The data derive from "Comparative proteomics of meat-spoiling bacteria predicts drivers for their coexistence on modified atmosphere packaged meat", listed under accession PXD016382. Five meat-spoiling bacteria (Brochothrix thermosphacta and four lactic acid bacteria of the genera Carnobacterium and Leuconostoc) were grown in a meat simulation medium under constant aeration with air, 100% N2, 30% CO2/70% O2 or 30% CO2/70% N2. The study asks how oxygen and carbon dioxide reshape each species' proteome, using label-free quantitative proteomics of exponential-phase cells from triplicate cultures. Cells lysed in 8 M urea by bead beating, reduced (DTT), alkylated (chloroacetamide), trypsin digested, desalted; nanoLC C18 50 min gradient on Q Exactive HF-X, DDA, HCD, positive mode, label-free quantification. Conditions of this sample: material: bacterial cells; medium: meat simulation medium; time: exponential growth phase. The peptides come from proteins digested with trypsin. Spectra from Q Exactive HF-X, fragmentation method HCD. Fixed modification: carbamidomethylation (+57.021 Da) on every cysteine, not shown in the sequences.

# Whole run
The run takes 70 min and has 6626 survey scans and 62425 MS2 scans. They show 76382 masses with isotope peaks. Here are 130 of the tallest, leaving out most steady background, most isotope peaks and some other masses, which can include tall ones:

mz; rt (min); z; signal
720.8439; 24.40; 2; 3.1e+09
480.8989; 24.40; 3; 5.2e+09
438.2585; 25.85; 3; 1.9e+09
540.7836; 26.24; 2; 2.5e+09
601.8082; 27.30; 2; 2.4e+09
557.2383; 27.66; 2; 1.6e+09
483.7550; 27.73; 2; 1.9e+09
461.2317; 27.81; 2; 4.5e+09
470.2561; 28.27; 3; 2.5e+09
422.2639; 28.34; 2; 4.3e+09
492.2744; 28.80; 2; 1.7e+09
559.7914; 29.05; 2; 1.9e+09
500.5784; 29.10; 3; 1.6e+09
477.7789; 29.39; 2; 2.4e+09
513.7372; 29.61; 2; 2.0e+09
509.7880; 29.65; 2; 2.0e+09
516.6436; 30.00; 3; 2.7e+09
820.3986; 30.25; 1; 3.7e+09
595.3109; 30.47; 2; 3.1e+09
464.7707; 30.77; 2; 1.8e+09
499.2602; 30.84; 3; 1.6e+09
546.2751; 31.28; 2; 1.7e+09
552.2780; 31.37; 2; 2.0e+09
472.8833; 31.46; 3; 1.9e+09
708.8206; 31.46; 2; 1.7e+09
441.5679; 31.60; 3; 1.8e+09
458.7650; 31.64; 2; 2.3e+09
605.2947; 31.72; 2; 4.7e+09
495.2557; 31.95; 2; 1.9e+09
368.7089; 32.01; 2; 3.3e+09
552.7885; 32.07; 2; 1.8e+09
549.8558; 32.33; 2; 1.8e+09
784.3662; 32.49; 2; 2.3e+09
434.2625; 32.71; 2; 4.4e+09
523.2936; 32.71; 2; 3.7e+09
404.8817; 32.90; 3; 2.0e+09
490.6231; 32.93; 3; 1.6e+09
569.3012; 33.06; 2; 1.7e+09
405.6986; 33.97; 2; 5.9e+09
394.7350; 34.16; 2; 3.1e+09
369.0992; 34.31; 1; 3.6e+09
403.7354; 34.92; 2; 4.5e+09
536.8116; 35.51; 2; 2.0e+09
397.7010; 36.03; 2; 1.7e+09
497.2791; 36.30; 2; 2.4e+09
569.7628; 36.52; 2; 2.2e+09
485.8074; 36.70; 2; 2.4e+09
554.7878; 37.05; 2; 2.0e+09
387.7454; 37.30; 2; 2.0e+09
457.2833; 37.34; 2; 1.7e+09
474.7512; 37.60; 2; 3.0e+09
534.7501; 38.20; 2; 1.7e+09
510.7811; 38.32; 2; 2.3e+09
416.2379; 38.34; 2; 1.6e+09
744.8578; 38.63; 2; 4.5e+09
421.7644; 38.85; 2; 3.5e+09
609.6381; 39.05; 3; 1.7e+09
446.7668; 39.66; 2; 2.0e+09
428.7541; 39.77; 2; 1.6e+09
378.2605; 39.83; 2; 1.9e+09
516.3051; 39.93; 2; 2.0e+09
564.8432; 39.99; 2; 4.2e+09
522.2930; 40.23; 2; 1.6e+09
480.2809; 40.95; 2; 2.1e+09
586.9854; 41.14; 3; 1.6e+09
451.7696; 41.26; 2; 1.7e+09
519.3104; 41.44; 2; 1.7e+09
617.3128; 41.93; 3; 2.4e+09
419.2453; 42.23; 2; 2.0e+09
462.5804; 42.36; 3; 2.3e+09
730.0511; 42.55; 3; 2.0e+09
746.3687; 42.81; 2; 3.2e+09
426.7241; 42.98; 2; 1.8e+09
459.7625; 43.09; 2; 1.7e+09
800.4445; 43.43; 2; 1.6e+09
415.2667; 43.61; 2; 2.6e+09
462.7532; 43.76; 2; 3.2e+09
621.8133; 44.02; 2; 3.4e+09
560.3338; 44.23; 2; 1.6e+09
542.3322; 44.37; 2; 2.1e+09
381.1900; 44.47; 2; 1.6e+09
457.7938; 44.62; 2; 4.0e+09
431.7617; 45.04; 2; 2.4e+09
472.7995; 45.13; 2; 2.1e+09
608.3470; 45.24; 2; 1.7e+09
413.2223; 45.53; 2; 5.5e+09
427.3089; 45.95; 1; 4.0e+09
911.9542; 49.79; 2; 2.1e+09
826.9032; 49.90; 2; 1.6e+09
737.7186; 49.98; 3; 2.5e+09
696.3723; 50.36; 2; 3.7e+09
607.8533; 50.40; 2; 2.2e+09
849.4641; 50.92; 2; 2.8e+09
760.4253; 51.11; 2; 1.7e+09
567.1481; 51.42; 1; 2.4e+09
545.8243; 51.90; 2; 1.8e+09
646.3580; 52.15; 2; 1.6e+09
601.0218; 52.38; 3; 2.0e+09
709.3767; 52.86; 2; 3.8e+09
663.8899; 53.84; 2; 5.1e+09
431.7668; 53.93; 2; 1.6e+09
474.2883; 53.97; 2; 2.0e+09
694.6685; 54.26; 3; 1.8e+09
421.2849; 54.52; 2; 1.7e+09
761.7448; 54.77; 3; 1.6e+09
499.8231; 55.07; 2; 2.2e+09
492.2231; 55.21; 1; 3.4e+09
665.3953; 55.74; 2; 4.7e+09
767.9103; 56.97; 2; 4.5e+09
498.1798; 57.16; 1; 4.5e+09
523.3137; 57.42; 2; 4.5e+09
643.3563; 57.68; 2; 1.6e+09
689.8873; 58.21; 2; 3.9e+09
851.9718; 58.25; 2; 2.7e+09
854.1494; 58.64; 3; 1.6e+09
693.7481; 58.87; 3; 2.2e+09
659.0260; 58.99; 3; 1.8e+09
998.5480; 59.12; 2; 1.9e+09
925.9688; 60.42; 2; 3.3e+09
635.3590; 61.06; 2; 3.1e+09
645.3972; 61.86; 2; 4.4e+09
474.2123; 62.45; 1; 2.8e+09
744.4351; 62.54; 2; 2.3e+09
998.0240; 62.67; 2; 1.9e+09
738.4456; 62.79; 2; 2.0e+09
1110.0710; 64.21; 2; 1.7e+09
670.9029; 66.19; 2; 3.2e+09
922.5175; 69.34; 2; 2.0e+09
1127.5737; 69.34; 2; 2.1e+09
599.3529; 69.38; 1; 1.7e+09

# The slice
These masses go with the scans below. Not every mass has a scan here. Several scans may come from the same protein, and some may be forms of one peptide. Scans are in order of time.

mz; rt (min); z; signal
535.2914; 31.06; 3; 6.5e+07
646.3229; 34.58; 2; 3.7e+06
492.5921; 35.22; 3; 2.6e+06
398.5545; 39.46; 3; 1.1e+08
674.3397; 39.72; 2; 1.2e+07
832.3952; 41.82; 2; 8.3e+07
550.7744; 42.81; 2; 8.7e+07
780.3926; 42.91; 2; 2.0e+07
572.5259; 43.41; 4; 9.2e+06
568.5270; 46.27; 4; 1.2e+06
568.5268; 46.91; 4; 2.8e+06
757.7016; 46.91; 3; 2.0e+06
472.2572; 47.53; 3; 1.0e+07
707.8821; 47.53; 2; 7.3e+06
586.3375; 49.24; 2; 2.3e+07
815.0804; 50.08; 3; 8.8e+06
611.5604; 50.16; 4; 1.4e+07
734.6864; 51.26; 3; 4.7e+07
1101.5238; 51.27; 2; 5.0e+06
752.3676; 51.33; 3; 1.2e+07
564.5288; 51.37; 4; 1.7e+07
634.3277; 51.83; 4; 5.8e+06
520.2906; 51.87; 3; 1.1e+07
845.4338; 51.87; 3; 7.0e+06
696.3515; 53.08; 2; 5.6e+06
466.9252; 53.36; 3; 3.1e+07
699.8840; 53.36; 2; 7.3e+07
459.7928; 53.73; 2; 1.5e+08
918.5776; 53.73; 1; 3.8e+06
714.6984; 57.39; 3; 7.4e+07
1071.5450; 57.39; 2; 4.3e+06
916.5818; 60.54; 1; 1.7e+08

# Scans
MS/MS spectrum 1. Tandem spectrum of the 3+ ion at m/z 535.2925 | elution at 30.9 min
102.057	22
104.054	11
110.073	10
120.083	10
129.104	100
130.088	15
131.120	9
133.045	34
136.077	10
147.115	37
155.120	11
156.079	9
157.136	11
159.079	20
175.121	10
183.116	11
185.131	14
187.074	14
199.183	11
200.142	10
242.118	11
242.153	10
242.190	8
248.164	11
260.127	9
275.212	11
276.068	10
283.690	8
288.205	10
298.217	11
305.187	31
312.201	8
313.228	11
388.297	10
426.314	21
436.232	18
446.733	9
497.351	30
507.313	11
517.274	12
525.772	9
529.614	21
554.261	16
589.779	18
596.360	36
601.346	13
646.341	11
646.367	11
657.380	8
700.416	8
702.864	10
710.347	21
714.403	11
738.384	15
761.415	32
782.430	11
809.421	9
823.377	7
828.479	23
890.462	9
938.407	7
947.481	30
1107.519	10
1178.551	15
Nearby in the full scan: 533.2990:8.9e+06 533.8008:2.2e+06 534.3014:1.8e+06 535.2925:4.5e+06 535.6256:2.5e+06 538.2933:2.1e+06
Identified fragments:
- 129.104: y1-H2O
- 147.115: y1
- 133.045: immonium C(cam)
- 761.415: y6
- 947.481: y8
- 497.351: b5
- 102.057: immonium E
- 426.314: b4
- 529.614: prec-NH3+++
- 589.779: y10++
- 554.261: y9++
- 130.088: y1-NH3
- 738.384: y13++
- 1178.551: y10
- 714.403: b7
- 183.116: b2-NH3
- 313.228: b3
- 275.212: y2
- 298.217: int. AII
- 1107.519: y9
- 702.864: y12++
- 388.297: y3
- 200.142: b2
- 890.462: y7
- 657.380: b6
Possible peptides: {"KAIIACGEDEELKK": "very strong, 99%"}
From: UDP-N-acetylmuramate--L-alanine ligase (murC, A0AAW9K8G0)

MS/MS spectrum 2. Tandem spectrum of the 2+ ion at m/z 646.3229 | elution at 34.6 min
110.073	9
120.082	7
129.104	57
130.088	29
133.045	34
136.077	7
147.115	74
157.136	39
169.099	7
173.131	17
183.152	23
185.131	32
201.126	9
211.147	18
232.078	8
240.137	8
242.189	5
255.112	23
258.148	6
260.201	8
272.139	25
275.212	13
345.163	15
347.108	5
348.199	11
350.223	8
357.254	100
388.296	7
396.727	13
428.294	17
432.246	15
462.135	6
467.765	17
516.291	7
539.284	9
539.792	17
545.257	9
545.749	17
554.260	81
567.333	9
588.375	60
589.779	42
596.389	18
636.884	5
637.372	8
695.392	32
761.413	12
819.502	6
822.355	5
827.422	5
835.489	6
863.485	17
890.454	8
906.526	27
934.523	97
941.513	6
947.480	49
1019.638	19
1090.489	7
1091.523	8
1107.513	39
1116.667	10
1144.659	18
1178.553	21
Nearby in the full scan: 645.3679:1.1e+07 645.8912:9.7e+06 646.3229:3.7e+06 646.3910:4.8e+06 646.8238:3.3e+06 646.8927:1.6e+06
Against scan 1, the neutral mass is about 312.22 Da lighter. Shared peaks include that scan's y3, y6, y7, y8, y9, y9++, y10 and y10++. Shifted by that mass: that scan's b5 to 185.131 (b2 here), b6 to 345.163 (b3 here).
Identified fragments:
- 554.260: y9++
- 147.115: y1
- 129.104: y1-H2O
- 947.480: y8
- 589.779: y10++
- 1107.513: y9
- 157.136: a2
- 133.045: immonium C(cam)
- 185.131: b2
- 130.088: y1-NH3
- 1178.553: y10
- 545.749: y9-NH3++
- 345.163: b3
- 275.212: y2
- 761.413: y6
- 545.257: y9-H2O++
- 890.454: y7
- 388.296: y3
- 1090.489: y9-NH3
- 462.135: int. CGED
- 347.108: int. CGE
Possible peptides: {"IACGEDEELKK": "very strong, 99%"}
From: UDP-N-acetylmuramate--L-alanine ligase (murC, A0AAW9K8G0)

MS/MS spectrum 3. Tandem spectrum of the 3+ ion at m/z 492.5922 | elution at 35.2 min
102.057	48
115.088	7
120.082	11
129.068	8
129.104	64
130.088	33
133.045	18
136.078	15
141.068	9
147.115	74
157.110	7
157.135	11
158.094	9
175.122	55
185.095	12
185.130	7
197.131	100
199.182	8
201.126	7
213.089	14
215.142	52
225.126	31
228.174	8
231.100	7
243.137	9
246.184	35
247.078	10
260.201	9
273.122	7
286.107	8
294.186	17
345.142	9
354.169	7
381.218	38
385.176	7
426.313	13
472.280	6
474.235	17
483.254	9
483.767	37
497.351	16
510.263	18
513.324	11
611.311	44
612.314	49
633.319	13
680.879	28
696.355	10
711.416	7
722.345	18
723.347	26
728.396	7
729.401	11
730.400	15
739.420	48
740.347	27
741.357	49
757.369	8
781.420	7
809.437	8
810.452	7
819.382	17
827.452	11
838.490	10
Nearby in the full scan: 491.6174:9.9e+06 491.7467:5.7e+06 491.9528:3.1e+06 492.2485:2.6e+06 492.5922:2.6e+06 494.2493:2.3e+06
Relative to scan 1, the neutral mass is about 128.10 Da lighter. Shared peaks include scan 1's b4, b5 and y1. Shifted by that mass: scan 1's y3 to 260.201 (y2 here), y6 to 633.319 (y5 here), y8 to 819.382 (y7 here).
Identified fragments:
- 147.115: y1
- 129.104: y1-H2O
- 102.057: immonium E
- 130.088: y1-NH3
- 133.045: immonium C(cam)
- 819.382: y7
- 497.351: b5
- 426.313: b4
- 633.319: y5
- 260.201: y2
Possible peptides: {"KAIIACGEDEELK": "strong, 90%"}
From: UDP-N-acetylmuramate--L-alanine ligase (murC, A0AAW9K8G0)

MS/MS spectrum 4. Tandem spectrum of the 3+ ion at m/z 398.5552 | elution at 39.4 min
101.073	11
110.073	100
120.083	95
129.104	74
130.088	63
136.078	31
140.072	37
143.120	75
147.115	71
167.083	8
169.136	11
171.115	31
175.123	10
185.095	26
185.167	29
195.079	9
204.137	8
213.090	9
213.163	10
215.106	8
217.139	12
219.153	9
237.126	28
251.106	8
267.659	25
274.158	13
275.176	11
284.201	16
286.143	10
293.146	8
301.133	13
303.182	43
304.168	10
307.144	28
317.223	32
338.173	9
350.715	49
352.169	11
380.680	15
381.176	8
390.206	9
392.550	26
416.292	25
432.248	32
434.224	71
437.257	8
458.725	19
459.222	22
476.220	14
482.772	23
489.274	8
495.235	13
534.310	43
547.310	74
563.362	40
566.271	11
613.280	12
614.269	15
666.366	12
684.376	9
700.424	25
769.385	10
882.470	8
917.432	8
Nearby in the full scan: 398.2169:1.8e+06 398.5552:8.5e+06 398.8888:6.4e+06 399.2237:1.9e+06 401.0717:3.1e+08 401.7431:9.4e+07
Identified fragments:
- 110.073: immonium H
- 120.083: immonium F
- 143.120: int. GI-CO
- 129.104: y1-H2O
- 147.115: y1
- 130.088: y1-NH3
- 350.715: y6++
- 563.362: y5
- 432.248: y7++
- 317.223: y3
- 171.115: int. GI
- 136.078: immonium Y
- 307.144: b5-H2O++
- 392.550: prec-H2O+++
- 700.424: y6
- 416.292: y4
- 482.772: y8++
- 459.222: b8-NH3++
- 458.725: b8-H2O++
- 614.269: b5-NH3
- 380.680: b6-H2O++
- 476.220: b4-H2O
- 301.133: int. YH
- 613.280: b5-H2O
- 101.073: a1
- 304.168: int. FVG
- 213.090: b2-NH3
- 917.432: b8-NH3
Possible peptides: {"QTTYHFVGIK": "very strong, 99%"}
From: UDP-N-acetylmuramate--L-alanine ligase (murC, A0AAW9K8G0)

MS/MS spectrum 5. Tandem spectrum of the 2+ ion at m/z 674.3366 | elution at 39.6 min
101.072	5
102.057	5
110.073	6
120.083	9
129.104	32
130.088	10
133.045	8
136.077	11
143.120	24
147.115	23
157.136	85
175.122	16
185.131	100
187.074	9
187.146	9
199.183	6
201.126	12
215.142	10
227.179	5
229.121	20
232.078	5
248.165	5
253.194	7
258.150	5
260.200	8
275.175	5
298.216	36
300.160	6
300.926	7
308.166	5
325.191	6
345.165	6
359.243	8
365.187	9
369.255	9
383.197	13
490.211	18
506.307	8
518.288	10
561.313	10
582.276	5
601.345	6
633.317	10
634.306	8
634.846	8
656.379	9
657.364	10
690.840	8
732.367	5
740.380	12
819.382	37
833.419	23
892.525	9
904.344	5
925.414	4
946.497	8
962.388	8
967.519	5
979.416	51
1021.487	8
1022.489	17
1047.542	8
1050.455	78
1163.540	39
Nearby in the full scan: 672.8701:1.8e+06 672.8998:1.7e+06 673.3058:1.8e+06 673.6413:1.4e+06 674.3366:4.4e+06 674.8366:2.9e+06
Against scan 3, this peptide measures about 128.10 Da lighter. Recurring here: scan 3's y1, y2, y5 and y7. Shifted by that mass: scan 3's b4 to 298.216 (b3 here), b5 to 369.255 (b4 here).
Identified fragments:
- 185.131: b2
- 157.136: a2
- 1050.455: y9
- 979.416: y8
- 1163.540: y10
- 819.382: y7
- 298.216: b3
- 129.104: y1-H2O
- 147.115: y1
- 490.211: y8++
- 633.317: y5
- 130.088: y1-NH3
- 518.288: y4
- 187.074: int. GE
- 369.255: b4
- 260.200: y2
- 962.388: y8-NH3
- 133.045: immonium C(cam)
- 345.165: int. IAC
- 199.183: int. II-CO
- 582.276: y10++
- 102.057: immonium E
- 227.179: int. II
- 232.078: int. AC
Possible peptides: {"AIIACGEDEELK": "very strong, 99%"}
From: UDP-N-acetylmuramate--L-alanine ligase (murC, A0AAW9K8G0)

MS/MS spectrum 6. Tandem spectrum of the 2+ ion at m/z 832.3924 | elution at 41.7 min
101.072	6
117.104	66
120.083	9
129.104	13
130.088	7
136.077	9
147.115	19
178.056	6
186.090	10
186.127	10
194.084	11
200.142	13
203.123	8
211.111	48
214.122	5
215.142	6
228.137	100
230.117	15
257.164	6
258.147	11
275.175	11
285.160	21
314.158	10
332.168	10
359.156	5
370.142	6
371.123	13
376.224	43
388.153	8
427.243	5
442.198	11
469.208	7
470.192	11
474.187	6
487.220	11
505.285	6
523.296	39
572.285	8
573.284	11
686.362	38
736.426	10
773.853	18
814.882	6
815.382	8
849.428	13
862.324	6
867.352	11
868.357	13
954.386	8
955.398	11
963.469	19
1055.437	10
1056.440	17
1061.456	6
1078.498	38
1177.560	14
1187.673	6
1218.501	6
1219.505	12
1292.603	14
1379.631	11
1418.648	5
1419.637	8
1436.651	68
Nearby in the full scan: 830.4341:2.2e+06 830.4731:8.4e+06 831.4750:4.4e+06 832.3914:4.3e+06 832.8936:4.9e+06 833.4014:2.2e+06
Identified fragments:
- 228.137: b2
- 1436.651: y12
- 211.111: b2-NH3
- 376.224: y3
- 523.296: y4
- 686.362: y5
- 1078.498: y8
- 285.160: b3
- 147.115: y1
- 963.469: y7
- 773.853: y13-H2O++
- 230.117: int. TQ
- 1177.560: y9
- 1292.603: y10
- 200.142: a2
- 849.428: y6
- 129.104: y1-H2O
- 275.175: y2
- 258.147: y2-NH3
- 1379.631: y11
- 470.192: b5-NH3
- 487.220: b5
- 186.090: int. QG
- 120.083: immonium F
- 136.077: immonium Y
- 388.153: int. QGSD
- 1419.637: y12-NH3
- 130.088: y1-NH3
- 469.208: b5-H2O
- 101.072: immonium Q
- 257.164: a3
- 505.285: y4-H2O
- 1418.648: y12-H2O
Possible peptides: {"VQGSDVDNYYFTQK": "very strong, 99%"}
From: UDP-N-acetylmuramate--L-alanine ligase (murC, A0AAW9K8G0)
Probably co-isolated: MVTLYTSPSCTSCR [z=2] - b3 332.168, y7 867.352, y8 954.386, y9 1055.437, y10 1218.501

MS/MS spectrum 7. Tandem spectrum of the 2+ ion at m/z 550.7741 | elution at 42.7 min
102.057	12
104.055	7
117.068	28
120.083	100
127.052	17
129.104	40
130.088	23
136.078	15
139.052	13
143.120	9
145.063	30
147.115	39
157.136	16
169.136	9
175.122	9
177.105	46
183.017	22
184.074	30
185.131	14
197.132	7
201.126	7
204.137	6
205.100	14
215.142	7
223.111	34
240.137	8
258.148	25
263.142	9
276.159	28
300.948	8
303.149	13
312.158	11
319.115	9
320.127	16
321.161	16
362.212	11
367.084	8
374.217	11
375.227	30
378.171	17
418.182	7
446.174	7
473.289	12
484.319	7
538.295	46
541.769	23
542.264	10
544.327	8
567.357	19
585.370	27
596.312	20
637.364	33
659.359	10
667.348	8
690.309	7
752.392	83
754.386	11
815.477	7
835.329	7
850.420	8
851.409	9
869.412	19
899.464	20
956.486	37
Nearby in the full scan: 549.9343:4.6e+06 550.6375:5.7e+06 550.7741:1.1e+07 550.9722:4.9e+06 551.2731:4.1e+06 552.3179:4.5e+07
Identified fragments:
- 120.083: immonium F
- 752.392: y6
- 538.295: y4
- 177.105: int. GF-CO
- 129.104: y1-H2O
- 147.115: y1
- 956.486: y8
- 637.364: y5
- 145.063: b2
- 184.074: b3-H2O
- 375.227: y3
- 276.159: y2
- 117.068: a2
- 258.148: y2-H2O
- 541.769: prec-H2O++
- 130.088: y1-NH3
- 899.464: y7
- 378.171: int. DVY
- 127.052: b2-H2O
- 320.127: int. GFD
- 136.078: immonium Y
- 205.100: int. GF
- 102.057: immonium E
- 362.212: int. VYV
- 542.264: prec-NH3++
- 263.142: int. VY
- 446.174: b5-H2O
Possible peptides: {"GSGFDVYVEK": "very strong, 99%"}
From: UDP-N-acetylmuramate--L-alanine ligase (murC, A0AAW9K8G0)

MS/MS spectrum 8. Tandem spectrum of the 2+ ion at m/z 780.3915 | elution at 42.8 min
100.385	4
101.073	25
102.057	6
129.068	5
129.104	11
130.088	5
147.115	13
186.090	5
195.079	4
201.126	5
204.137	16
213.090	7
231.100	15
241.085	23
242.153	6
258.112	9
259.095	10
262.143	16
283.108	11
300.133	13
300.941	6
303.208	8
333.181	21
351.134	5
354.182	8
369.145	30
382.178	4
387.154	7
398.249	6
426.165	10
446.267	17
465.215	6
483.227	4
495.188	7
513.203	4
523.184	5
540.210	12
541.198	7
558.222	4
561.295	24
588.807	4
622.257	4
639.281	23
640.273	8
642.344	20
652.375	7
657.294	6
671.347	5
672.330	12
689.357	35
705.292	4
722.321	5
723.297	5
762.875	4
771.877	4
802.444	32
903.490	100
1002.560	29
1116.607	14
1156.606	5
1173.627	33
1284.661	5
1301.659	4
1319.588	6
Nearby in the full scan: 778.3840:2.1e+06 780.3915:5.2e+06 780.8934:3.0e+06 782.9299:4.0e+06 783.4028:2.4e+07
Identified fragments:
- 903.490: y8
- 689.357: y6
- 1173.627: y11
- 802.444: y7
- 369.145: b3-H2O
- 1002.560: y9
- 101.073: immonium Q
- 561.295: y5
- 639.281: b6-H2O
- 241.085: b2-H2O
- 333.181: y3
- 642.344: y12-H2O++
- 446.267: y4
- 262.143: y2
- 231.100: a2
- 1116.607: y10
- 147.115: y1
- 300.133: int. QGN
- 672.330: y6-NH3
- 540.210: b5-H2O
- 129.104: y1-H2O
- 259.095: b2
- 426.165: b4-H2O
- 258.112: int. EQ
- 541.198: b5-NH3
- 387.154: b3
- 242.153: int. IQ
- 102.057: a1
- 657.294: b6
- 186.090: int. QG
- 201.126: int. VT
- 130.088: y1-NH3
- 1156.606: y11-NH3
- 1284.661: y12-NH3
- 671.347: y6-H2O
- 558.222: b5
- 771.877: prec-NH3++
Possible peptides: {"EEQGNVTIQDLADK": "very strong, 99%"}
From: UDP-N-acetylmuramate--L-alanine ligase (murC, A0AAW9K8G0)

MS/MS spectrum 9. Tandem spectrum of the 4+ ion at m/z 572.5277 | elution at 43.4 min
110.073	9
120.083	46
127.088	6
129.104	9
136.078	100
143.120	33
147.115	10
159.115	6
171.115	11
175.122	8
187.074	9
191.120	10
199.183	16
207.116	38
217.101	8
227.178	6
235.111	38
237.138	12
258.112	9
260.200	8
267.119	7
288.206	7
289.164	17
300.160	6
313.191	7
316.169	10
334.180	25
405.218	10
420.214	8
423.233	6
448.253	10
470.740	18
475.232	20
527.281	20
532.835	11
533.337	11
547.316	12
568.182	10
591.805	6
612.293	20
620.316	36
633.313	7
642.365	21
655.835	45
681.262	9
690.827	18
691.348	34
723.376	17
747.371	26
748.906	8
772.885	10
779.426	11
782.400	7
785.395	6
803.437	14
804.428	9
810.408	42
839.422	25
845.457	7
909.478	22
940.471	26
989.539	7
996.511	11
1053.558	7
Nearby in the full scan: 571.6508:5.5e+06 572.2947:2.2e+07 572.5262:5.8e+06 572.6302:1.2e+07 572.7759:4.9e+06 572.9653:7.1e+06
Identified fragments:
- 136.078: immonium Y
- 747.371: y12++
- 642.365: y5
- 690.827: y11++
- 779.426: y6
- 568.182: b5
- 110.073: immonium H
- 681.262: b6
- 175.122: y1
- 633.313: y10++
- 288.206: y2
Possible peptides: {"SM[+15.9949]ADM[+15.9949]IIIDDYAHHPQEIR": "very strong, 99%"}
From: UDP-N-acetylmuramate--L-alanine ligase (murC, A0AAW9K8G0)
Probably co-isolated: GLYAAGELTGGLHGENR [z=3] - b2 171.115, y2 289.164, b3 334.180, b4 405.218, y4 475.232, y5 612.293, y7 782.400, y8 839.422, y9 940.471, y10 1053.558

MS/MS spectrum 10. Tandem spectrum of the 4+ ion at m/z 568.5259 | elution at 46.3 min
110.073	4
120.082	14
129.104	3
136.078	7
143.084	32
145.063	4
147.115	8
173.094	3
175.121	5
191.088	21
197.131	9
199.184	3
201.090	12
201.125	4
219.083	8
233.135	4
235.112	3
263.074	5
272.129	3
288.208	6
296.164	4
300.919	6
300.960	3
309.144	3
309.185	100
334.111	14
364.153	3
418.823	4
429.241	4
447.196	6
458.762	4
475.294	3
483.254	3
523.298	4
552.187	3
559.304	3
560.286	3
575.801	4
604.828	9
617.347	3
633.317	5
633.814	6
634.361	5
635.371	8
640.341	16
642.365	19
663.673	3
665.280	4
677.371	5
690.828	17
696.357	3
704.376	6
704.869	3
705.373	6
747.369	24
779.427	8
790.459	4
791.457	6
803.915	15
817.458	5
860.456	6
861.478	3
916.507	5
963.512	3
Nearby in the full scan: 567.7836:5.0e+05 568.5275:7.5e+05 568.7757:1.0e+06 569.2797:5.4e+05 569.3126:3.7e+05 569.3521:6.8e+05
Relative to scan 9, the neutral mass is about 16.01 Da lighter. Shared peaks include that scan's y1, y2, y5, y6, y10++, y11++ and y12++. Moved by the same mass: that scan's b5 to 552.187.
Identified fragments:
- 747.369: y12++
- 191.088: a2
- 642.365: y5
- 690.828: y11++
- 803.915: y13++
- 334.111: int. ADM[+15.9949]
- 779.427: y6
- 219.083: b2
- 136.078: immonium Y
- 288.208: y2
- 860.456: y14++
- 447.196: int. ADM[+15.9949]I
- 633.814: y10++ M+1
- 175.121: y1
- 633.317: y10++
- 575.801: y9++
- 110.073: immonium H
- 552.187: b5
Possible peptides: {"SMADM[+15.9949]IIIDDYAHHPQEIR": "strong, 95%"}
From: UDP-N-acetylmuramate--L-alanine ligase (murC, A0AAW9K8G0)

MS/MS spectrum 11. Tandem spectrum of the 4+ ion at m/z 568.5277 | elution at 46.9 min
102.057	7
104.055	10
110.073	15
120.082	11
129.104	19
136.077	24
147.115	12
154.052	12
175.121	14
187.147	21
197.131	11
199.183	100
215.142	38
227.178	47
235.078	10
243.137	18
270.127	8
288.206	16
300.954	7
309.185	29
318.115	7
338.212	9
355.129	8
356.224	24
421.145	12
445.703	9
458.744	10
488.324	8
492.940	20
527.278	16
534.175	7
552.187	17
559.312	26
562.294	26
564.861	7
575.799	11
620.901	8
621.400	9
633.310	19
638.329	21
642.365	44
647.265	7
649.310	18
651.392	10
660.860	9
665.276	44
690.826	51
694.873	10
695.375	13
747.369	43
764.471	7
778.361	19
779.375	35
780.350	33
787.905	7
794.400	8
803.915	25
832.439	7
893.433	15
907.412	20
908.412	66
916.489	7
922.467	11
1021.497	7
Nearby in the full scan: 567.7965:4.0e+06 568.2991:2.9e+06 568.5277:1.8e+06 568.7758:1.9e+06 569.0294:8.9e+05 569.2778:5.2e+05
The same precursor as scan 10. A modification may sit on another residue here, which would move the fragments between the two sites. The peaks in common include scan 10's y1, y2, y5, y9++, y10++, y11++, y12++ and y13++.
Identified fragments:
- 690.826: y11++
- 642.365: y5
- 665.276: b6
- 747.369: y12++
- 803.915: y13++
- 136.077: immonium Y
- 633.310: y10++
- 778.361: b7
- 552.187: b5
- 288.206: y2
- 110.073: immonium H
- 175.121: y1
- 421.145: b4
- 575.799: y9++
- 458.744: y7++
- 104.055: immonium M
- 235.078: b2
- 916.489: y7
- 534.175: b5-H2O
- 318.115: int. ADM
- 102.057: immonium E
- 647.265: b6-H2O
Possible peptides: {"SM[+15.9949]ADMIIIDDYAHHPQEIR": "very strong, 98%"}
From: UDP-N-acetylmuramate--L-alanine ligase (murC, A0AAW9K8G0)

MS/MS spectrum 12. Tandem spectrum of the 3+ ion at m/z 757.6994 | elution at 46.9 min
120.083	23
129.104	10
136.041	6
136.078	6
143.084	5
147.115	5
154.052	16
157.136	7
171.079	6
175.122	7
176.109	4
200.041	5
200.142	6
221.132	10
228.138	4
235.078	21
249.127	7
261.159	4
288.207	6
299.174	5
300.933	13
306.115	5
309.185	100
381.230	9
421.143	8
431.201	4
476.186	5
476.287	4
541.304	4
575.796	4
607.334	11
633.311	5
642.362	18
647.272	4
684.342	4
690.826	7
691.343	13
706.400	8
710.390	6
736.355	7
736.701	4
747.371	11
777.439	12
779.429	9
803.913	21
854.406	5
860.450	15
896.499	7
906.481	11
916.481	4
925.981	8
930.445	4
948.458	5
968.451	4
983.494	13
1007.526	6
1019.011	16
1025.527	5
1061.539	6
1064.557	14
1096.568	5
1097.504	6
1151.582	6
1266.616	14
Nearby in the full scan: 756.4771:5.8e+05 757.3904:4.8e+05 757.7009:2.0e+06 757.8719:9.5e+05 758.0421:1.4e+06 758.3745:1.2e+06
Same neutral mass as scan 10, in a different charge state. A modification may sit on another residue here, which would move the fragments between the two sites. Shared peaks include that scan's y5, y6, y9++, y10++, y11++, y12++, y13++ and y14++.
Identified fragments:
- 803.913: y13++
- 235.078: b2
- 642.362: y5
- 1019.011: y17++
- 860.450: y14++
- 983.494: y16++
- 747.371: y12++
- 779.429: y6
- 421.143: b4
- 925.981: y15++
- 690.826: y11++
- 175.122: y1
- 288.207: y2
- 171.079: b2-CH4SO
- 136.078: immonium Y
- 633.311: y10++
- 306.115: b3
- 575.796: y9++
- 431.201: int. ADMI
- 916.481: y7
- 647.272: b6-H2O
Possible peptides: {"SM[+15.9949]ADMIIIDDYAHHPQEIR": "very strong, 99%"}
From: UDP-N-acetylmuramate--L-alanine ligase (murC, A0AAW9K8G0)

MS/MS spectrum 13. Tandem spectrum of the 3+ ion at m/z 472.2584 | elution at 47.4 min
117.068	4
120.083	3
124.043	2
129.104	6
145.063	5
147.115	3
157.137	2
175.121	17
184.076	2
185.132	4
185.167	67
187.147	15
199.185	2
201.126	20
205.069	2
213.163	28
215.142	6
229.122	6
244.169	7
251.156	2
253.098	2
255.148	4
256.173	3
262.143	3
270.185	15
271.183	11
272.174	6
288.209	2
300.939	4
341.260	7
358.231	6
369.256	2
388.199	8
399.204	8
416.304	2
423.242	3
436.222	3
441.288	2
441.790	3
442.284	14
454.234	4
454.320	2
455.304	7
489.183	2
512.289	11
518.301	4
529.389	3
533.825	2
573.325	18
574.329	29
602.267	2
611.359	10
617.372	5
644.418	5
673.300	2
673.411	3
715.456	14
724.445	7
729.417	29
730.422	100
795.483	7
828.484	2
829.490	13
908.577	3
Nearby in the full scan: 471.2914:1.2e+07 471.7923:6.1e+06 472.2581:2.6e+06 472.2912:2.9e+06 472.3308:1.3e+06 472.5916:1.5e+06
Identified fragments:
- 512.289: y4
- 611.359: y5
- 399.204: y3
- 724.445: y6
- 795.483: y7
- 129.104: y1-H2O
- 145.063: b2
- 117.068: a2
- 262.143: y2
- 147.115: y1
- 908.577: y8
- 184.076: b3-H2O
- 489.183: b6-H2O
- 533.825: y10++
- 602.267: b7-H2O
- 673.300: b8-H2O
Possible peptides: {"GSGM[+15.9949]SALALVLHDK": "strong, 90%"}
From: UDP-N-acetylmuramate--L-alanine ligase (murC, A0AAW9K8G0)
Probably co-isolated: IVGVMGIPR [z=2] - y1 175.121, b2 213.163, b3 270.185, y2 272.174, b4 369.256, y4 442.284, y5 573.325, y7 729.417, y8 828.484

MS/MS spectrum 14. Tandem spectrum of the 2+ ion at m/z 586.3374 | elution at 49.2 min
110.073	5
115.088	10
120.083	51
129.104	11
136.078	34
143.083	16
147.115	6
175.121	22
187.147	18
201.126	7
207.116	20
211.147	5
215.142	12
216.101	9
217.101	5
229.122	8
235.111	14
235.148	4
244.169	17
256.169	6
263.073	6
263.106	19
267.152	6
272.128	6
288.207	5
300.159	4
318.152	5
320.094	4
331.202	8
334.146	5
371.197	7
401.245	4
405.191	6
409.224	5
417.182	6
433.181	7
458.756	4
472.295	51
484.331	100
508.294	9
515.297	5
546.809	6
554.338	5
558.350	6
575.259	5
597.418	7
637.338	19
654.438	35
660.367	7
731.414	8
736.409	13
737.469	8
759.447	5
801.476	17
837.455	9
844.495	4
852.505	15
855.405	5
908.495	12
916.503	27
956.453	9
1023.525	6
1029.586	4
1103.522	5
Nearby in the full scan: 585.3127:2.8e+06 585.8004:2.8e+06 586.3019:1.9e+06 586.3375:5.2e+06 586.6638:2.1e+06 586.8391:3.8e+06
Identified fragments:
- 484.331: y4
- 654.438: y6
- 916.503: y8
- 175.121: y1
- 801.476: y7
- 143.083: b2
- 852.505: y8-CH4SO
- 115.088: a2
- 433.181: int. LDM[+15.9949]G
- 371.197: b4
- 597.418: y5
- 256.169: b3
- 318.152: int. M[+15.9949]GI
- 515.297: y9++
- 288.207: y2
- 554.338: prec-CH4SO++
- 575.259: b6
- 458.756: y8++
- 1029.586: y9
- 300.159: int. ALD
- 401.245: y7++
- 320.094: int. DM[+15.9949]G
Possible peptides: {"AALDM[+15.9949]GIPVIR": "very strong, 99%"}
From: UDP-N-acetylmuramate--L-alanine ligase (murC, A0AAW9K8G0)
Probably co-isolated: FDATVEVAYR [z=2] - b2 263.106, b3 334.146, y3 409.224, y4 508.294, y5 637.338, y6 736.409, y7 837.455, y8 908.495, y9 1023.525

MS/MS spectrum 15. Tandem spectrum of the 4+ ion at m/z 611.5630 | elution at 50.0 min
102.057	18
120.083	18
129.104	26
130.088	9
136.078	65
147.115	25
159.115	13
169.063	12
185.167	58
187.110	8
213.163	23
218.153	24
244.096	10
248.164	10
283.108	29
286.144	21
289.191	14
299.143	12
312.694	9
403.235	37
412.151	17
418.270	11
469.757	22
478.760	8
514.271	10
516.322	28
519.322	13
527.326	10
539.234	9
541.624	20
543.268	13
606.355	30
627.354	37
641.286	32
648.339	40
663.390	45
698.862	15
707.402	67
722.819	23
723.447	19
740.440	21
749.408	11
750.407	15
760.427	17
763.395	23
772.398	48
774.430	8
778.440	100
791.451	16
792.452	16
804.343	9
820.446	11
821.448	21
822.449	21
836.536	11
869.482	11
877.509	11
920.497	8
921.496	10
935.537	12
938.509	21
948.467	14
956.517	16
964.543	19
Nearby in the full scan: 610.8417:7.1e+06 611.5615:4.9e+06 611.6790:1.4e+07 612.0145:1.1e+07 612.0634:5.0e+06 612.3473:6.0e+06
Identified fragments:
- 136.078: immonium Y
- 641.286: y11++
- 129.104: y1-H2O
- 147.115: y1
- 218.153: y2
- 722.819: y12++
- 286.144: int. ADV
- 723.447: b7
- 120.083: immonium F
- 836.536: b8
- 527.326: b5
- 130.088: y1-NH3
- 312.694: b6++
Possible peptides: {"LKADVPVLYYGFSDDHNYQAK": "strong, 90%"}
From: UDP-N-acetylmuramate--L-alanine ligase (murC, A0AAW9K8G0)
Probably co-isolated: ANKAELIESVATSTGLTK [z=3] - y2 248.164, y4 418.270, b5 514.271, y5 519.322, y6 606.355, b6 627.354, y7 707.402, b7 740.440, y8 778.440, b8 869.482, y9 877.509, b9 956.517, y10 964.543

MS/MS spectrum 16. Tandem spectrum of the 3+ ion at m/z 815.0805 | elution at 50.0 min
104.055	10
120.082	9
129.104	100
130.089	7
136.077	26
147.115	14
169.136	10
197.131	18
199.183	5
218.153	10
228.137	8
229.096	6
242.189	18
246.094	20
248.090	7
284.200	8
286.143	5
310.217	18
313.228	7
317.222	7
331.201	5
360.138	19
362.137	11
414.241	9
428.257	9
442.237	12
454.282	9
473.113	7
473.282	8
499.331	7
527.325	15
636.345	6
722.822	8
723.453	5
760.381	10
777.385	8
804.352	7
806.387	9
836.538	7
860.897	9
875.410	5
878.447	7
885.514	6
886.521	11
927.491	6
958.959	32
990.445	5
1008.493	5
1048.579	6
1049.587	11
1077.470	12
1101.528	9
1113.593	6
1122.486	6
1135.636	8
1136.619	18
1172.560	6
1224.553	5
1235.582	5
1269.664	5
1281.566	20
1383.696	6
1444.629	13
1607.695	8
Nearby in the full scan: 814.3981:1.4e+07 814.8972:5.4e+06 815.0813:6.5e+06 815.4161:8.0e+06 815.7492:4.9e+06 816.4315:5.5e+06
Same neutral mass as scan 15, in a different charge state and at about the same time. Shared peaks include that scan's b5, b7, b8, y1, y2 and y12++.
Identified fragments:
- 129.104: y1-H2O
- 958.959: y16++
- 136.077: immonium Y
- 1281.566: y11
- 242.189: b2
- 310.217: int. PVL
- 527.325: b5
- 147.115: y1
- 1444.629: y12
- 1077.470: y9
- 218.153: y2
- 760.381: y6
- 120.082: immonium F
- 428.257: b4
- 414.241: int. KADV
- 1101.528: y19++
- 860.897: y14++
- 473.282: int. PVLY
- 1607.695: y13
- 722.822: y12++
- 777.385: y20+++
- 836.538: b8
- 499.331: a5
- 313.228: b3
- 804.352: y13++
- 130.089: y1-NH3
- 636.345: int. PVLYY
- 1008.493: y17++
- 723.453: b7
- 990.445: y8
- 1224.553: y10
- 875.410: y7
- 286.143: int. ADV
Possible peptides: {"LKADVPVLYYGFSDDHNYQAK": "very strong, 99%"}
From: UDP-N-acetylmuramate--L-alanine ligase (murC, A0AAW9K8G0)

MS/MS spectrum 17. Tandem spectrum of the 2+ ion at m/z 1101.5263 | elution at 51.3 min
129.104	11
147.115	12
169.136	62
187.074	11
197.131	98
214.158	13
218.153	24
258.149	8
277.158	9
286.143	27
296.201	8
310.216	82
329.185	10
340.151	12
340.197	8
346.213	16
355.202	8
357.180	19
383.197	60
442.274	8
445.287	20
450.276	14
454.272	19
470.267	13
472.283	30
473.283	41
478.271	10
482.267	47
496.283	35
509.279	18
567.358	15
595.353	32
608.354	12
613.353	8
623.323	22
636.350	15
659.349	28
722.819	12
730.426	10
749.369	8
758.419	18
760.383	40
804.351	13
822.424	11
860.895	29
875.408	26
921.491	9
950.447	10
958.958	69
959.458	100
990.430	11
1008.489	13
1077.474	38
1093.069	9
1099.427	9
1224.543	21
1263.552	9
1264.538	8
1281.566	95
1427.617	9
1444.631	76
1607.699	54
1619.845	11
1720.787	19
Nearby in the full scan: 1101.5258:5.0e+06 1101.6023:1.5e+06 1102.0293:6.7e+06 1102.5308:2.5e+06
Compared with scan 16, the neutral mass is about 241.18 Da lighter. Recurring here: scan 16's y11, y12, y12++, y13, y13++, y14++, y16++ and y17++. Moved by the same mass: that scan's b4 to 187.074 (b2 here), b5 to 286.143 (b3 here), b7 to 482.267 (b5 here), b8 to 595.353 (b6 here).
Identified fragments:
- 959.458: y16++ M+1
- 197.131: int. VP
- 1281.566: y11
- 310.216: int. PVL
- 1444.631: y12
- 958.958: y16++
- 169.136: int. VP-CO
- 383.197: b4
- 1607.699: y13
- 482.267: b5
- 473.283: int. PVLY
- 760.383: y6
- 1077.474: y9
- 595.353: b6
- 860.895: y14++
- 286.143: b3
- 875.408: y7
- 218.153: y2
- 623.323: y5
- 1224.543: y10
- 454.272: a5
- 1720.787: y14
- 509.279: y4
- 758.419: b7
- 346.213: y3
- 636.350: int. PVLYY
- 567.358: a6
- 1008.489: y17++
- 804.351: y13++
- 147.115: y1
- 722.819: y12++
- 129.104: y1-H2O
- 187.074: b2
- 730.426: a7
- 950.447: y16-NH3++
- 329.185: y3-NH3
- 277.158: int. LY
- 921.491: b8
- 1427.617: y12-NH3
- 1263.552: y11-H2O
- 296.201: int. VPV
- 258.149: a3
- 355.202: a4
- 1264.538: y11-NH3
Possible peptides: {"ADVPVLYYGFSDDHNYQAK": "very strong, 99%"}
From: UDP-N-acetylmuramate--L-alanine ligase (murC, A0AAW9K8G0)

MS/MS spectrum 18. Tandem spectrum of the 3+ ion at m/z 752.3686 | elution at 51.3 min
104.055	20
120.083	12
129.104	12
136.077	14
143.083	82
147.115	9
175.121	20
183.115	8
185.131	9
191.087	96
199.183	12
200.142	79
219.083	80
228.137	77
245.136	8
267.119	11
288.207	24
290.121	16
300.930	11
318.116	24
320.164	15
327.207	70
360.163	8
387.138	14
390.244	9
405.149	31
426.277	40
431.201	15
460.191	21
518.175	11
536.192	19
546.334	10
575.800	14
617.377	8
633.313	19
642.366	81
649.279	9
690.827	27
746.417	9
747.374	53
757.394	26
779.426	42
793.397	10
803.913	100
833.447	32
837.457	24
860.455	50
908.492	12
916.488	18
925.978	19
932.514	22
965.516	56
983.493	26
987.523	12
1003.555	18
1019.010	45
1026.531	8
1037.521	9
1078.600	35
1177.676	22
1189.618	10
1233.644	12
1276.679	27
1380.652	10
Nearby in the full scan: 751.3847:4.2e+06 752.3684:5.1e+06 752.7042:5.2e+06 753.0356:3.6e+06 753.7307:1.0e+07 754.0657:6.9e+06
Against scan 10, this peptide measures about 15.99 Da lighter. Shared peaks include scan 10's y5, y6, y9++, y10++, y11++, y12++, y13++ and y14++. Shifted by that mass: scan 10's b5 to 536.192.
Identified fragments:
- 803.913: y13++
- 191.087: a2
- 642.366: y5
- 219.083: b2
- 747.374: y12++
- 860.455: y14++
- 1019.010: y17++
- 779.426: y6
- 405.149: b4
- 690.827: y11++
- 983.493: y16++
- 318.116: int. MAD
- 288.207: y2
- 175.121: y1
- 104.055: immonium M
- 536.192: b5
- 633.313: y10++
- 925.978: y15++
- 916.488: y7
- 290.121: b3
- 431.201: int. ADMI
- 387.138: b4-H2O
- 575.800: y9++
- 136.077: immonium Y
- 987.523: y8
- 1380.652: y11
- 649.279: b6
- 360.163: int. DMI
- 245.136: int. MI
Possible peptides: {"SMADMIIIDDYAHHPQEIR": "very strong, 99%"}
From: UDP-N-acetylmuramate--L-alanine ligase (murC, A0AAW9K8G0)

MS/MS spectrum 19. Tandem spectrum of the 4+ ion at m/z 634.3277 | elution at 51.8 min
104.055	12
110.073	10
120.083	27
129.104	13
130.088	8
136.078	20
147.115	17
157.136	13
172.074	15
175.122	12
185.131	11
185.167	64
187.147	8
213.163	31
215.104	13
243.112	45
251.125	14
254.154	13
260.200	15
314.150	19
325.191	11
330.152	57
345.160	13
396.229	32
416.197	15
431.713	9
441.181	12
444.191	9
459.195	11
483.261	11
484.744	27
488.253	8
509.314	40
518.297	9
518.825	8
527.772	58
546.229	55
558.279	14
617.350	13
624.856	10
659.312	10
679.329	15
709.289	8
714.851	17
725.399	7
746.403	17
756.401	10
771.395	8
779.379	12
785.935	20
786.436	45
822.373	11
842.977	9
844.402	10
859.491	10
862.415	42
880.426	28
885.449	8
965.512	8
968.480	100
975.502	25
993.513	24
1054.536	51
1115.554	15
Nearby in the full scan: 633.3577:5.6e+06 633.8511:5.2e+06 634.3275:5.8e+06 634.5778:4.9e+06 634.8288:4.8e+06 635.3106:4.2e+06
Identified fragments:
- 968.480: y8
- 243.112: int. AGN
- 862.415: b8-H2O
- 880.426: b8
- 120.083: immonium F
- 484.744: y8++
- 975.502: b9-H2O
- 993.513: b9
- 314.150: int. AGNA
- 714.851: y13++
- 147.115: y1
- 260.200: y2
- 679.329: y12++
- 1115.554: y9
- 558.279: y9++
- 129.104: y1-H2O
- 779.379: b7
- 756.401: y6
- 110.073: immonium H
- 431.713: b8-H2O++
- 130.088: y1-NH3
- 965.512: a9
- 488.253: b9-H2O++
- 771.395: y14++
- 709.289: int. PDTHEE
Possible peptides: {"ENIHDGLTIIAGNAFPDTHEEIK": "strong, 90%"}
From: UDP-N-acetylmuramate--L-alanine ligase (murC, A0AAW9K8G0)

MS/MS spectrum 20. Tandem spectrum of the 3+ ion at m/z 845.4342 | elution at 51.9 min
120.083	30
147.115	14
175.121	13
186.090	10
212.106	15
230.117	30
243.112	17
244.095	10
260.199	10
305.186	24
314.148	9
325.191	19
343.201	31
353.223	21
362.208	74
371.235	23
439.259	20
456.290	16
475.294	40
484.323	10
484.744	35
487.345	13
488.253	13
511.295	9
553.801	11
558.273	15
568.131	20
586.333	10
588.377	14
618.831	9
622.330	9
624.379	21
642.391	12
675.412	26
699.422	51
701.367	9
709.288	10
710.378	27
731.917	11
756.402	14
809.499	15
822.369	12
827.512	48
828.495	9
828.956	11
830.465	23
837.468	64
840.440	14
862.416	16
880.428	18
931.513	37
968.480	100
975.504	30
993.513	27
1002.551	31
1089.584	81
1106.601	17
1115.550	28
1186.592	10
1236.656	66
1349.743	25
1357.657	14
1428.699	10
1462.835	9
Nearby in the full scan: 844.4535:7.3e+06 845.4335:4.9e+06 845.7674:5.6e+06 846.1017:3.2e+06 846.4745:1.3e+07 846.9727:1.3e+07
The same neutral mass as scan 19, in a different charge state and at about the same time. Shared peaks include scan 19's b9, y1, y2, y6, y8, y8++, y9 and y9++.
Identified fragments:
- 968.480: y8
- 1089.584: b10-NH3
- 484.744: y8++
- 120.083: immonium F
- 975.504: b9-H2O
- 1115.550: y9
- 710.378: b14++
- 993.513: b9
- 371.235: y3-H2O
- 880.428: b8
- 243.112: int. AGN
- 1106.601: b10
- 862.416: b8-H2O
- 558.273: y9++
- 1357.657: y12
- 756.402: y6
- 147.115: y1
- 488.253: b9-H2O++
- 553.801: b10++
- 244.095: b2
- 1428.699: y13
- 709.288: int. PDTHEE
- 1186.592: y10
- 260.199: y2
- 701.367: b14-H2O++
- 314.148: int. AGNA
Possible peptides: {"ENIHDGLTIIAGNAFPDTHEEIK": "very strong, 99%"}
From: UDP-N-acetylmuramate--L-alanine ligase (murC, A0AAW9K8G0)

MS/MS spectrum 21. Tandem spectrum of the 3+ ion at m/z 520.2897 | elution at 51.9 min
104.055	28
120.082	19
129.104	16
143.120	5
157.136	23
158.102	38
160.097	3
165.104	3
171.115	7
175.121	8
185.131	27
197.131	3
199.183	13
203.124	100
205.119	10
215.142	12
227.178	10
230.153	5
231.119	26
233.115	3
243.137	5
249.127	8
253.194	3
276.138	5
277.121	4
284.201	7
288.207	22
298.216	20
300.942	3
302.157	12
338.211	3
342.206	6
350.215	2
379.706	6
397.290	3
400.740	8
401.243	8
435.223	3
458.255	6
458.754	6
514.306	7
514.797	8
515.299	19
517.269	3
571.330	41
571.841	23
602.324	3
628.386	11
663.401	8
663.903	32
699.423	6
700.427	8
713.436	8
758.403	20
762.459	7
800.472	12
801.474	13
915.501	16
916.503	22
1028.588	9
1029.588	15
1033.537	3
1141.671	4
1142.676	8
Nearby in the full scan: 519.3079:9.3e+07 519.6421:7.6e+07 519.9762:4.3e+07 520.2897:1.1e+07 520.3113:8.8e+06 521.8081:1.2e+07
Identified fragments:
- 758.403: y6
- 120.082: immonium F
- 215.142: a2
- 175.121: y1
- 379.706: y6++
- 243.137: b2
- 338.211: b3-H2O
- 602.324: y10++
- 517.269: y8++
- 1033.537: y8
- 435.223: y7-NH3++
Possible peptides: {"ELIAVFQPHTFTR": "strong, 90%"}
From: UDP-N-acetylmuramate--L-alanine ligase (murC, A0AAW9K8G0)
Probably co-isolated: MVAILLDTKGPEIR [z=3] - b2 231.119, y2 288.207, b3 302.157, y4 514.306, y5 571.330, y6 699.423, y7 800.472, y8 915.501, y9 1028.588, y10 1141.671

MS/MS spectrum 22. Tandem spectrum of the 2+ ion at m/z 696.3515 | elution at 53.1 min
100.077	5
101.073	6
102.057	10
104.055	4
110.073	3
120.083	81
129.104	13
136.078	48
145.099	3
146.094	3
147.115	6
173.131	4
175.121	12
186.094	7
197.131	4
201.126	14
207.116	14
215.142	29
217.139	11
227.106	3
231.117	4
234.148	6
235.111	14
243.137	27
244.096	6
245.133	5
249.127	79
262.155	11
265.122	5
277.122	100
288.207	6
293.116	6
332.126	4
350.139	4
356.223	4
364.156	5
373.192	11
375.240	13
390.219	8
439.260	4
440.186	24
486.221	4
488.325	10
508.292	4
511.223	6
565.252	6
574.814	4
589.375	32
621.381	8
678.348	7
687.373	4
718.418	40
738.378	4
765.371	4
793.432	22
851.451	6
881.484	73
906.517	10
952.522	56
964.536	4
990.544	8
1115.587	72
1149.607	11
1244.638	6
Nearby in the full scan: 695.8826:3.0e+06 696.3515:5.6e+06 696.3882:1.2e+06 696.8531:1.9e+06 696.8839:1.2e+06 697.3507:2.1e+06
Identified fragments:
- 277.122: b2
- 120.083: immonium F
- 249.127: a2
- 881.484: y7
- 1115.587: y9
- 952.522: y8
- 136.078: immonium Y
- 718.418: y6
- 589.375: y5
- 215.142: int. TI
- 440.186: b3
- 235.111: int. YA
- 207.116: int. YA-CO
- 201.126: int. LS
- 375.240: y3
- 175.121: y1
- 262.155: y2
- 488.325: y4
- 102.057: immonium E
- 293.116: int. EY
- 511.223: b4
- 1244.638: y10
- 265.122: int. EY-CO
- 364.156: int. EYA
- 197.131: int. TI-H2O
- 173.131: int. LS-CO
Possible peptides: {"FEYAYETILSR": "strong, 90%"}
From: UDP-N-acetylmuramate--L-alanine ligase (murC, A0AAW9K8G0)

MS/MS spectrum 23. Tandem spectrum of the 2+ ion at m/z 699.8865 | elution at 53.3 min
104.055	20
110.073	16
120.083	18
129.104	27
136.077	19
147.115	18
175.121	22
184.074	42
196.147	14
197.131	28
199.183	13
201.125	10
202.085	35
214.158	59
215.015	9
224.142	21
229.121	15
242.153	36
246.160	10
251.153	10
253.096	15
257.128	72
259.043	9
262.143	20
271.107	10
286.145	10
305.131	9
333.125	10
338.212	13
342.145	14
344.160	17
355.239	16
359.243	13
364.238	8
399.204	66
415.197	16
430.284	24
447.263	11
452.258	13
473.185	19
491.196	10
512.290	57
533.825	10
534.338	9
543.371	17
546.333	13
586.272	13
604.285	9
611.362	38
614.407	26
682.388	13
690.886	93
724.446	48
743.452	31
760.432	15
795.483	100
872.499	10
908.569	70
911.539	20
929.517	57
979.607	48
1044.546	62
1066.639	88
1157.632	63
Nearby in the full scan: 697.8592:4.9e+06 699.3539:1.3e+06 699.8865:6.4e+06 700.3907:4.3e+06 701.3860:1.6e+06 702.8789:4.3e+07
Against scan 13, this peptide measures about 15.99 Da lighter. The peaks in common include that scan's y2, y3, y4, y5, y6, y7, y8 and y10++.
Identified fragments:
- 795.483: y7
- 1066.639: y10
- 908.569: y8
- 399.204: y3
- 512.290: y4
- 979.607: y9
- 724.446: y6
- 184.074: b3-H2O
- 611.362: y5
- 202.085: b3
- 129.104: y1-H2O
- 104.055: immonium M
- 262.143: y2
- 473.185: b6-H2O
- 147.115: y1
- 110.073: immonium H
- 253.096: int. HD
- 586.272: b7-H2O
- 251.153: int. LH
- 333.125: b4
- 533.825: y10++
- 491.196: b6
- 305.131: a4
- 604.285: b7
Possible peptides: {"GSGMSALALVLHDK": "very strong, 99%"}
From: UDP-N-acetylmuramate--L-alanine ligase (murC, A0AAW9K8G0)

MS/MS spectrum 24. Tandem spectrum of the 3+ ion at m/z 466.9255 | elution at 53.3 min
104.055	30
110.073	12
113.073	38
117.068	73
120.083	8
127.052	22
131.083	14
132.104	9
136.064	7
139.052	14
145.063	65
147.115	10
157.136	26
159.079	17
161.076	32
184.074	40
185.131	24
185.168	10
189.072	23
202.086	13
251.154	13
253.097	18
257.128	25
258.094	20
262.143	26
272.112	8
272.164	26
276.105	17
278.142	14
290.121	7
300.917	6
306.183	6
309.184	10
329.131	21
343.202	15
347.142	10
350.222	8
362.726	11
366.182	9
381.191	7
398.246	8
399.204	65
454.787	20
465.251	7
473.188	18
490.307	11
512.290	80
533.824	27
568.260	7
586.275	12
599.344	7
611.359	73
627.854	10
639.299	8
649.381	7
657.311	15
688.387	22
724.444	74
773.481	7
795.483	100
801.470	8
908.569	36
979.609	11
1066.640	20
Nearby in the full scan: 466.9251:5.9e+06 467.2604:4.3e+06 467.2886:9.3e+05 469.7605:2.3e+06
The same neutral mass as scan 23, at another charge and at about the same time. The peaks in common include that scan's y4, y5, y6, y7, y8, y9, y10 and y10++.
Identified fragments:
- 795.483: y7
- 512.290: y4
- 724.444: y6
- 117.068: a2
- 611.359: y5
- 145.063: b2
- 399.204: y3
- 184.074: b3-H2O
- 908.569: y8
- 161.076: int. GM-CO
- 104.055: immonium M
- 533.824: y10++
- 157.136: int. AL-CO
- 262.143: y2
- 272.164: int. SAL
- 185.131: int. AL
- 189.072: int. GM
- 127.052: b2-H2O
- 258.094: int. SGM-H2O
- 454.787: y8++
- 1066.640: y10
- 253.097: int. HD
- 473.188: b6-H2O
- 159.079: int. SA
- 276.105: int. SGM
- 657.311: b8-H2O
- 343.202: int. SALA
- 131.083: int. SA-CO
- 251.154: int. LH
- 202.086: b3
- 110.073: immonium H
- 586.275: b7-H2O
- 362.726: y6++
- 979.609: y9
- 490.307: y9++
- 627.854: y12++
- 147.115: y1
- 347.142: int. GMSA
- 366.182: int. LHD
- 398.246: y7++
- 272.112: int. MSA-H2O
- 350.222: int. VLH
- 290.121: int. MSA
- 381.191: y3-H2O
- 465.251: int. VLHD
- 599.344: y11++
- 306.183: y5++
Possible peptides: {"GSGMSALALVLHDK": "very strong, 99%"}
From: UDP-N-acetylmuramate--L-alanine ligase (murC, A0AAW9K8G0)

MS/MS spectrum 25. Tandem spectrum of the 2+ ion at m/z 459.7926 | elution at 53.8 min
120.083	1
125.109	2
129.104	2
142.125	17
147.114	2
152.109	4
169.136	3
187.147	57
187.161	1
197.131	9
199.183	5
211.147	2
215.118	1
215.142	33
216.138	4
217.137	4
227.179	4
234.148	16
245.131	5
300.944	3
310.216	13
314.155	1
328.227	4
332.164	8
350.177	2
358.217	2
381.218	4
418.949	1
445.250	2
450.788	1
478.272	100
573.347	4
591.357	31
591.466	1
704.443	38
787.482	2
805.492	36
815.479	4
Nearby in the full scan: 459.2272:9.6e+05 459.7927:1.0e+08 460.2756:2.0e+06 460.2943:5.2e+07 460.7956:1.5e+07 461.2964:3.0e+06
Identified fragments:
- 478.272: y4
- 187.147: a2
- 704.443: y6
- 805.492: y7
- 215.142: b2
- 591.357: y5
- 234.148: y2
- 310.216: b3-H2O
- 197.131: b2-H2O
- 332.164: int. PFS
- 245.131: int. PF
- 199.183: int. IL-CO
- 217.137: int. PF-CO
- 381.218: y3
- 573.347: y5-H2O
- 216.138: y2-H2O
- 227.179: int. IL
- 328.227: b3
- 129.104: y1-H2O
- 358.217: int. LPF
- 445.250: int. LPFS
- 211.147: int. LP
- 787.482: y7-H2O
- 147.114: y1
- 120.083: immonium F
- 314.155: int. PFS-H2O
- 450.788: prec-H2O++
Possible peptides: {"ITILPFSK": "very strong, 99%"}
From: UDP-N-acetylmuramate--L-alanine ligase (murC, A0AAW9K8G0)

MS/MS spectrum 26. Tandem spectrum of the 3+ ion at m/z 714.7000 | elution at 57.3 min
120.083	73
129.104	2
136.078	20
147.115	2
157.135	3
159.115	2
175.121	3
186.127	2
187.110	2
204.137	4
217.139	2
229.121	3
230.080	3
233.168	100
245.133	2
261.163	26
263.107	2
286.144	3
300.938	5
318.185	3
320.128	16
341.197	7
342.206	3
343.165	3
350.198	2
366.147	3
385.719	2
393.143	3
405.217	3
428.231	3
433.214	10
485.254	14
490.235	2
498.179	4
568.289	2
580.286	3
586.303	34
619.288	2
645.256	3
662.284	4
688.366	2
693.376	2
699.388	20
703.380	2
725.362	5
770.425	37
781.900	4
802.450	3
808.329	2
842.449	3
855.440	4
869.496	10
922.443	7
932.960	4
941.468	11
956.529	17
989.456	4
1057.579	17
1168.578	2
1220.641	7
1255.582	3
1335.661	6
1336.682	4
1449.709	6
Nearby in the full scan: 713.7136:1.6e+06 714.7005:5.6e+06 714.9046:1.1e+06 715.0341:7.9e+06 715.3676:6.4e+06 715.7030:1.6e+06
Identified fragments:
- 233.168: a2
- 120.083: immonium F
- 770.425: y8
- 586.303: y6
- 261.163: b2
- 699.388: y7
- 136.078: immonium Y
- 956.529: y10
- 1057.579: y11
- 320.128: int. GDF
- 485.254: y5
- 941.468: y18++
- 869.496: y9
- 433.214: b4
- 922.443: b8
- 1220.641: y12
- 341.197: y3
- 1449.709: y14
- 1335.661: y13
- 725.362: y14++
- 204.137: y2
- 781.900: y15++
- 932.960: y18-NH3++
- 855.440: y16++
- 343.165: int. LND
- 1255.582: b11-H2O
- 405.217: a4
- 428.231: y4
- 318.185: b3
- 230.080: int. ND
- 580.286: b5
- 393.143: int. NDY
- 286.144: int. IGD
- 568.289: y6-H2O
- 129.104: y1-H2O
- 693.376: b6
- 385.719: y8++
- 263.107: int. DF
- 147.115: y1
- 187.110: y2-NH3
- 186.127: y2-H2O
- 350.198: y7++
- 490.235: int. DFLN
Possible peptides: {"FIGDFLNDYTSVAITGSHGK": "very strong, 99%"}
From: UDP-N-acetylmuramate--L-alanine ligase (murC, A0AAW9K8G0)

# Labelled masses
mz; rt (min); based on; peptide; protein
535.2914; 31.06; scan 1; KAIIACGEDEELKK; murC
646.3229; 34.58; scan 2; IACGEDEELKK; murC
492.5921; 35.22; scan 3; KAIIACGEDEELK; murC
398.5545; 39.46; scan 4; QTTYHFVGIK; murC
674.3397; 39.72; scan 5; AIIACGEDEELK; murC
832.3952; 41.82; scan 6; VQGSDVDNYYFTQK; murC
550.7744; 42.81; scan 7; GSGFDVYVEK; murC
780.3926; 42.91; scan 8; EEQGNVTIQDLADK; murC
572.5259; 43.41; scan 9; SM[+15.9949]ADM[+15.9949]IIIDDYAHHPQEIR; murC
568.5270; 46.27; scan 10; SMADM[+15.9949]IIIDDYAHHPQEIR; murC
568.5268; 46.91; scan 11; SM[+15.9949]ADMIIIDDYAHHPQEIR; murC
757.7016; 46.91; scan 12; SM[+15.9949]ADMIIIDDYAHHPQEIR; murC
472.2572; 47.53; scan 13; GSGM[+15.9949]SALALVLHDK; murC
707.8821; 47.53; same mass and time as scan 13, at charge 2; GSGM[+15.9949]SALALVLHDK; murC
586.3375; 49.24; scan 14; AALDM[+15.9949]GIPVIR; murC
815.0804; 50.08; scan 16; LKADVPVLYYGFSDDHNYQAK; murC
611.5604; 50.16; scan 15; LKADVPVLYYGFSDDHNYQAK; murC
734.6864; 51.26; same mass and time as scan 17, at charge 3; ADVPVLYYGFSDDHNYQAK; murC
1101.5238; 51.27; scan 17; ADVPVLYYGFSDDHNYQAK; murC
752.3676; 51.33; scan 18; SMADMIIIDDYAHHPQEIR; murC
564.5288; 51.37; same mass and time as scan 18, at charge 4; SMADMIIIDDYAHHPQEIR; murC
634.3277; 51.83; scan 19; ENIHDGLTIIAGNAFPDTHEEIK; murC
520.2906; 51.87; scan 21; ELIAVFQPHTFTR; murC
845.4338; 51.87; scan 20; ENIHDGLTIIAGNAFPDTHEEIK; murC
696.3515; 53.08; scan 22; FEYAYETILSR; murC
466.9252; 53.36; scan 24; GSGMSALALVLHDK; murC
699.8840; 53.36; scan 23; GSGMSALALVLHDK; murC
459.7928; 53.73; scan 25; ITILPFSK; murC
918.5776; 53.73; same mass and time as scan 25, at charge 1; ITILPFSK; murC
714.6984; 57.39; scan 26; FIGDFLNDYTSVAITGSHGK; murC
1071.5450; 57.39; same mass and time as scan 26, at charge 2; FIGDFLNDYTSVAITGSHGK; murC
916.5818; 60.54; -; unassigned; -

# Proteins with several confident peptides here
- Scans 1, 2, 3, 4, 5, 6, 7, 8, 9, 10, 11, 12, 13, 14, 15, 16, 17, 18, 19, 20, 21, 22, 23, 24, 25 and 26: 18 peptides of UDP-N-acetylmuramate--L-alanine ligase (murC, A0AAW9K8G0). These scans cover residues 4-27, 31-44, 51-92, 96-115, 201-235, 243-252, 306-324, 338-350, 379-392 and 427-437 of its 443 residues.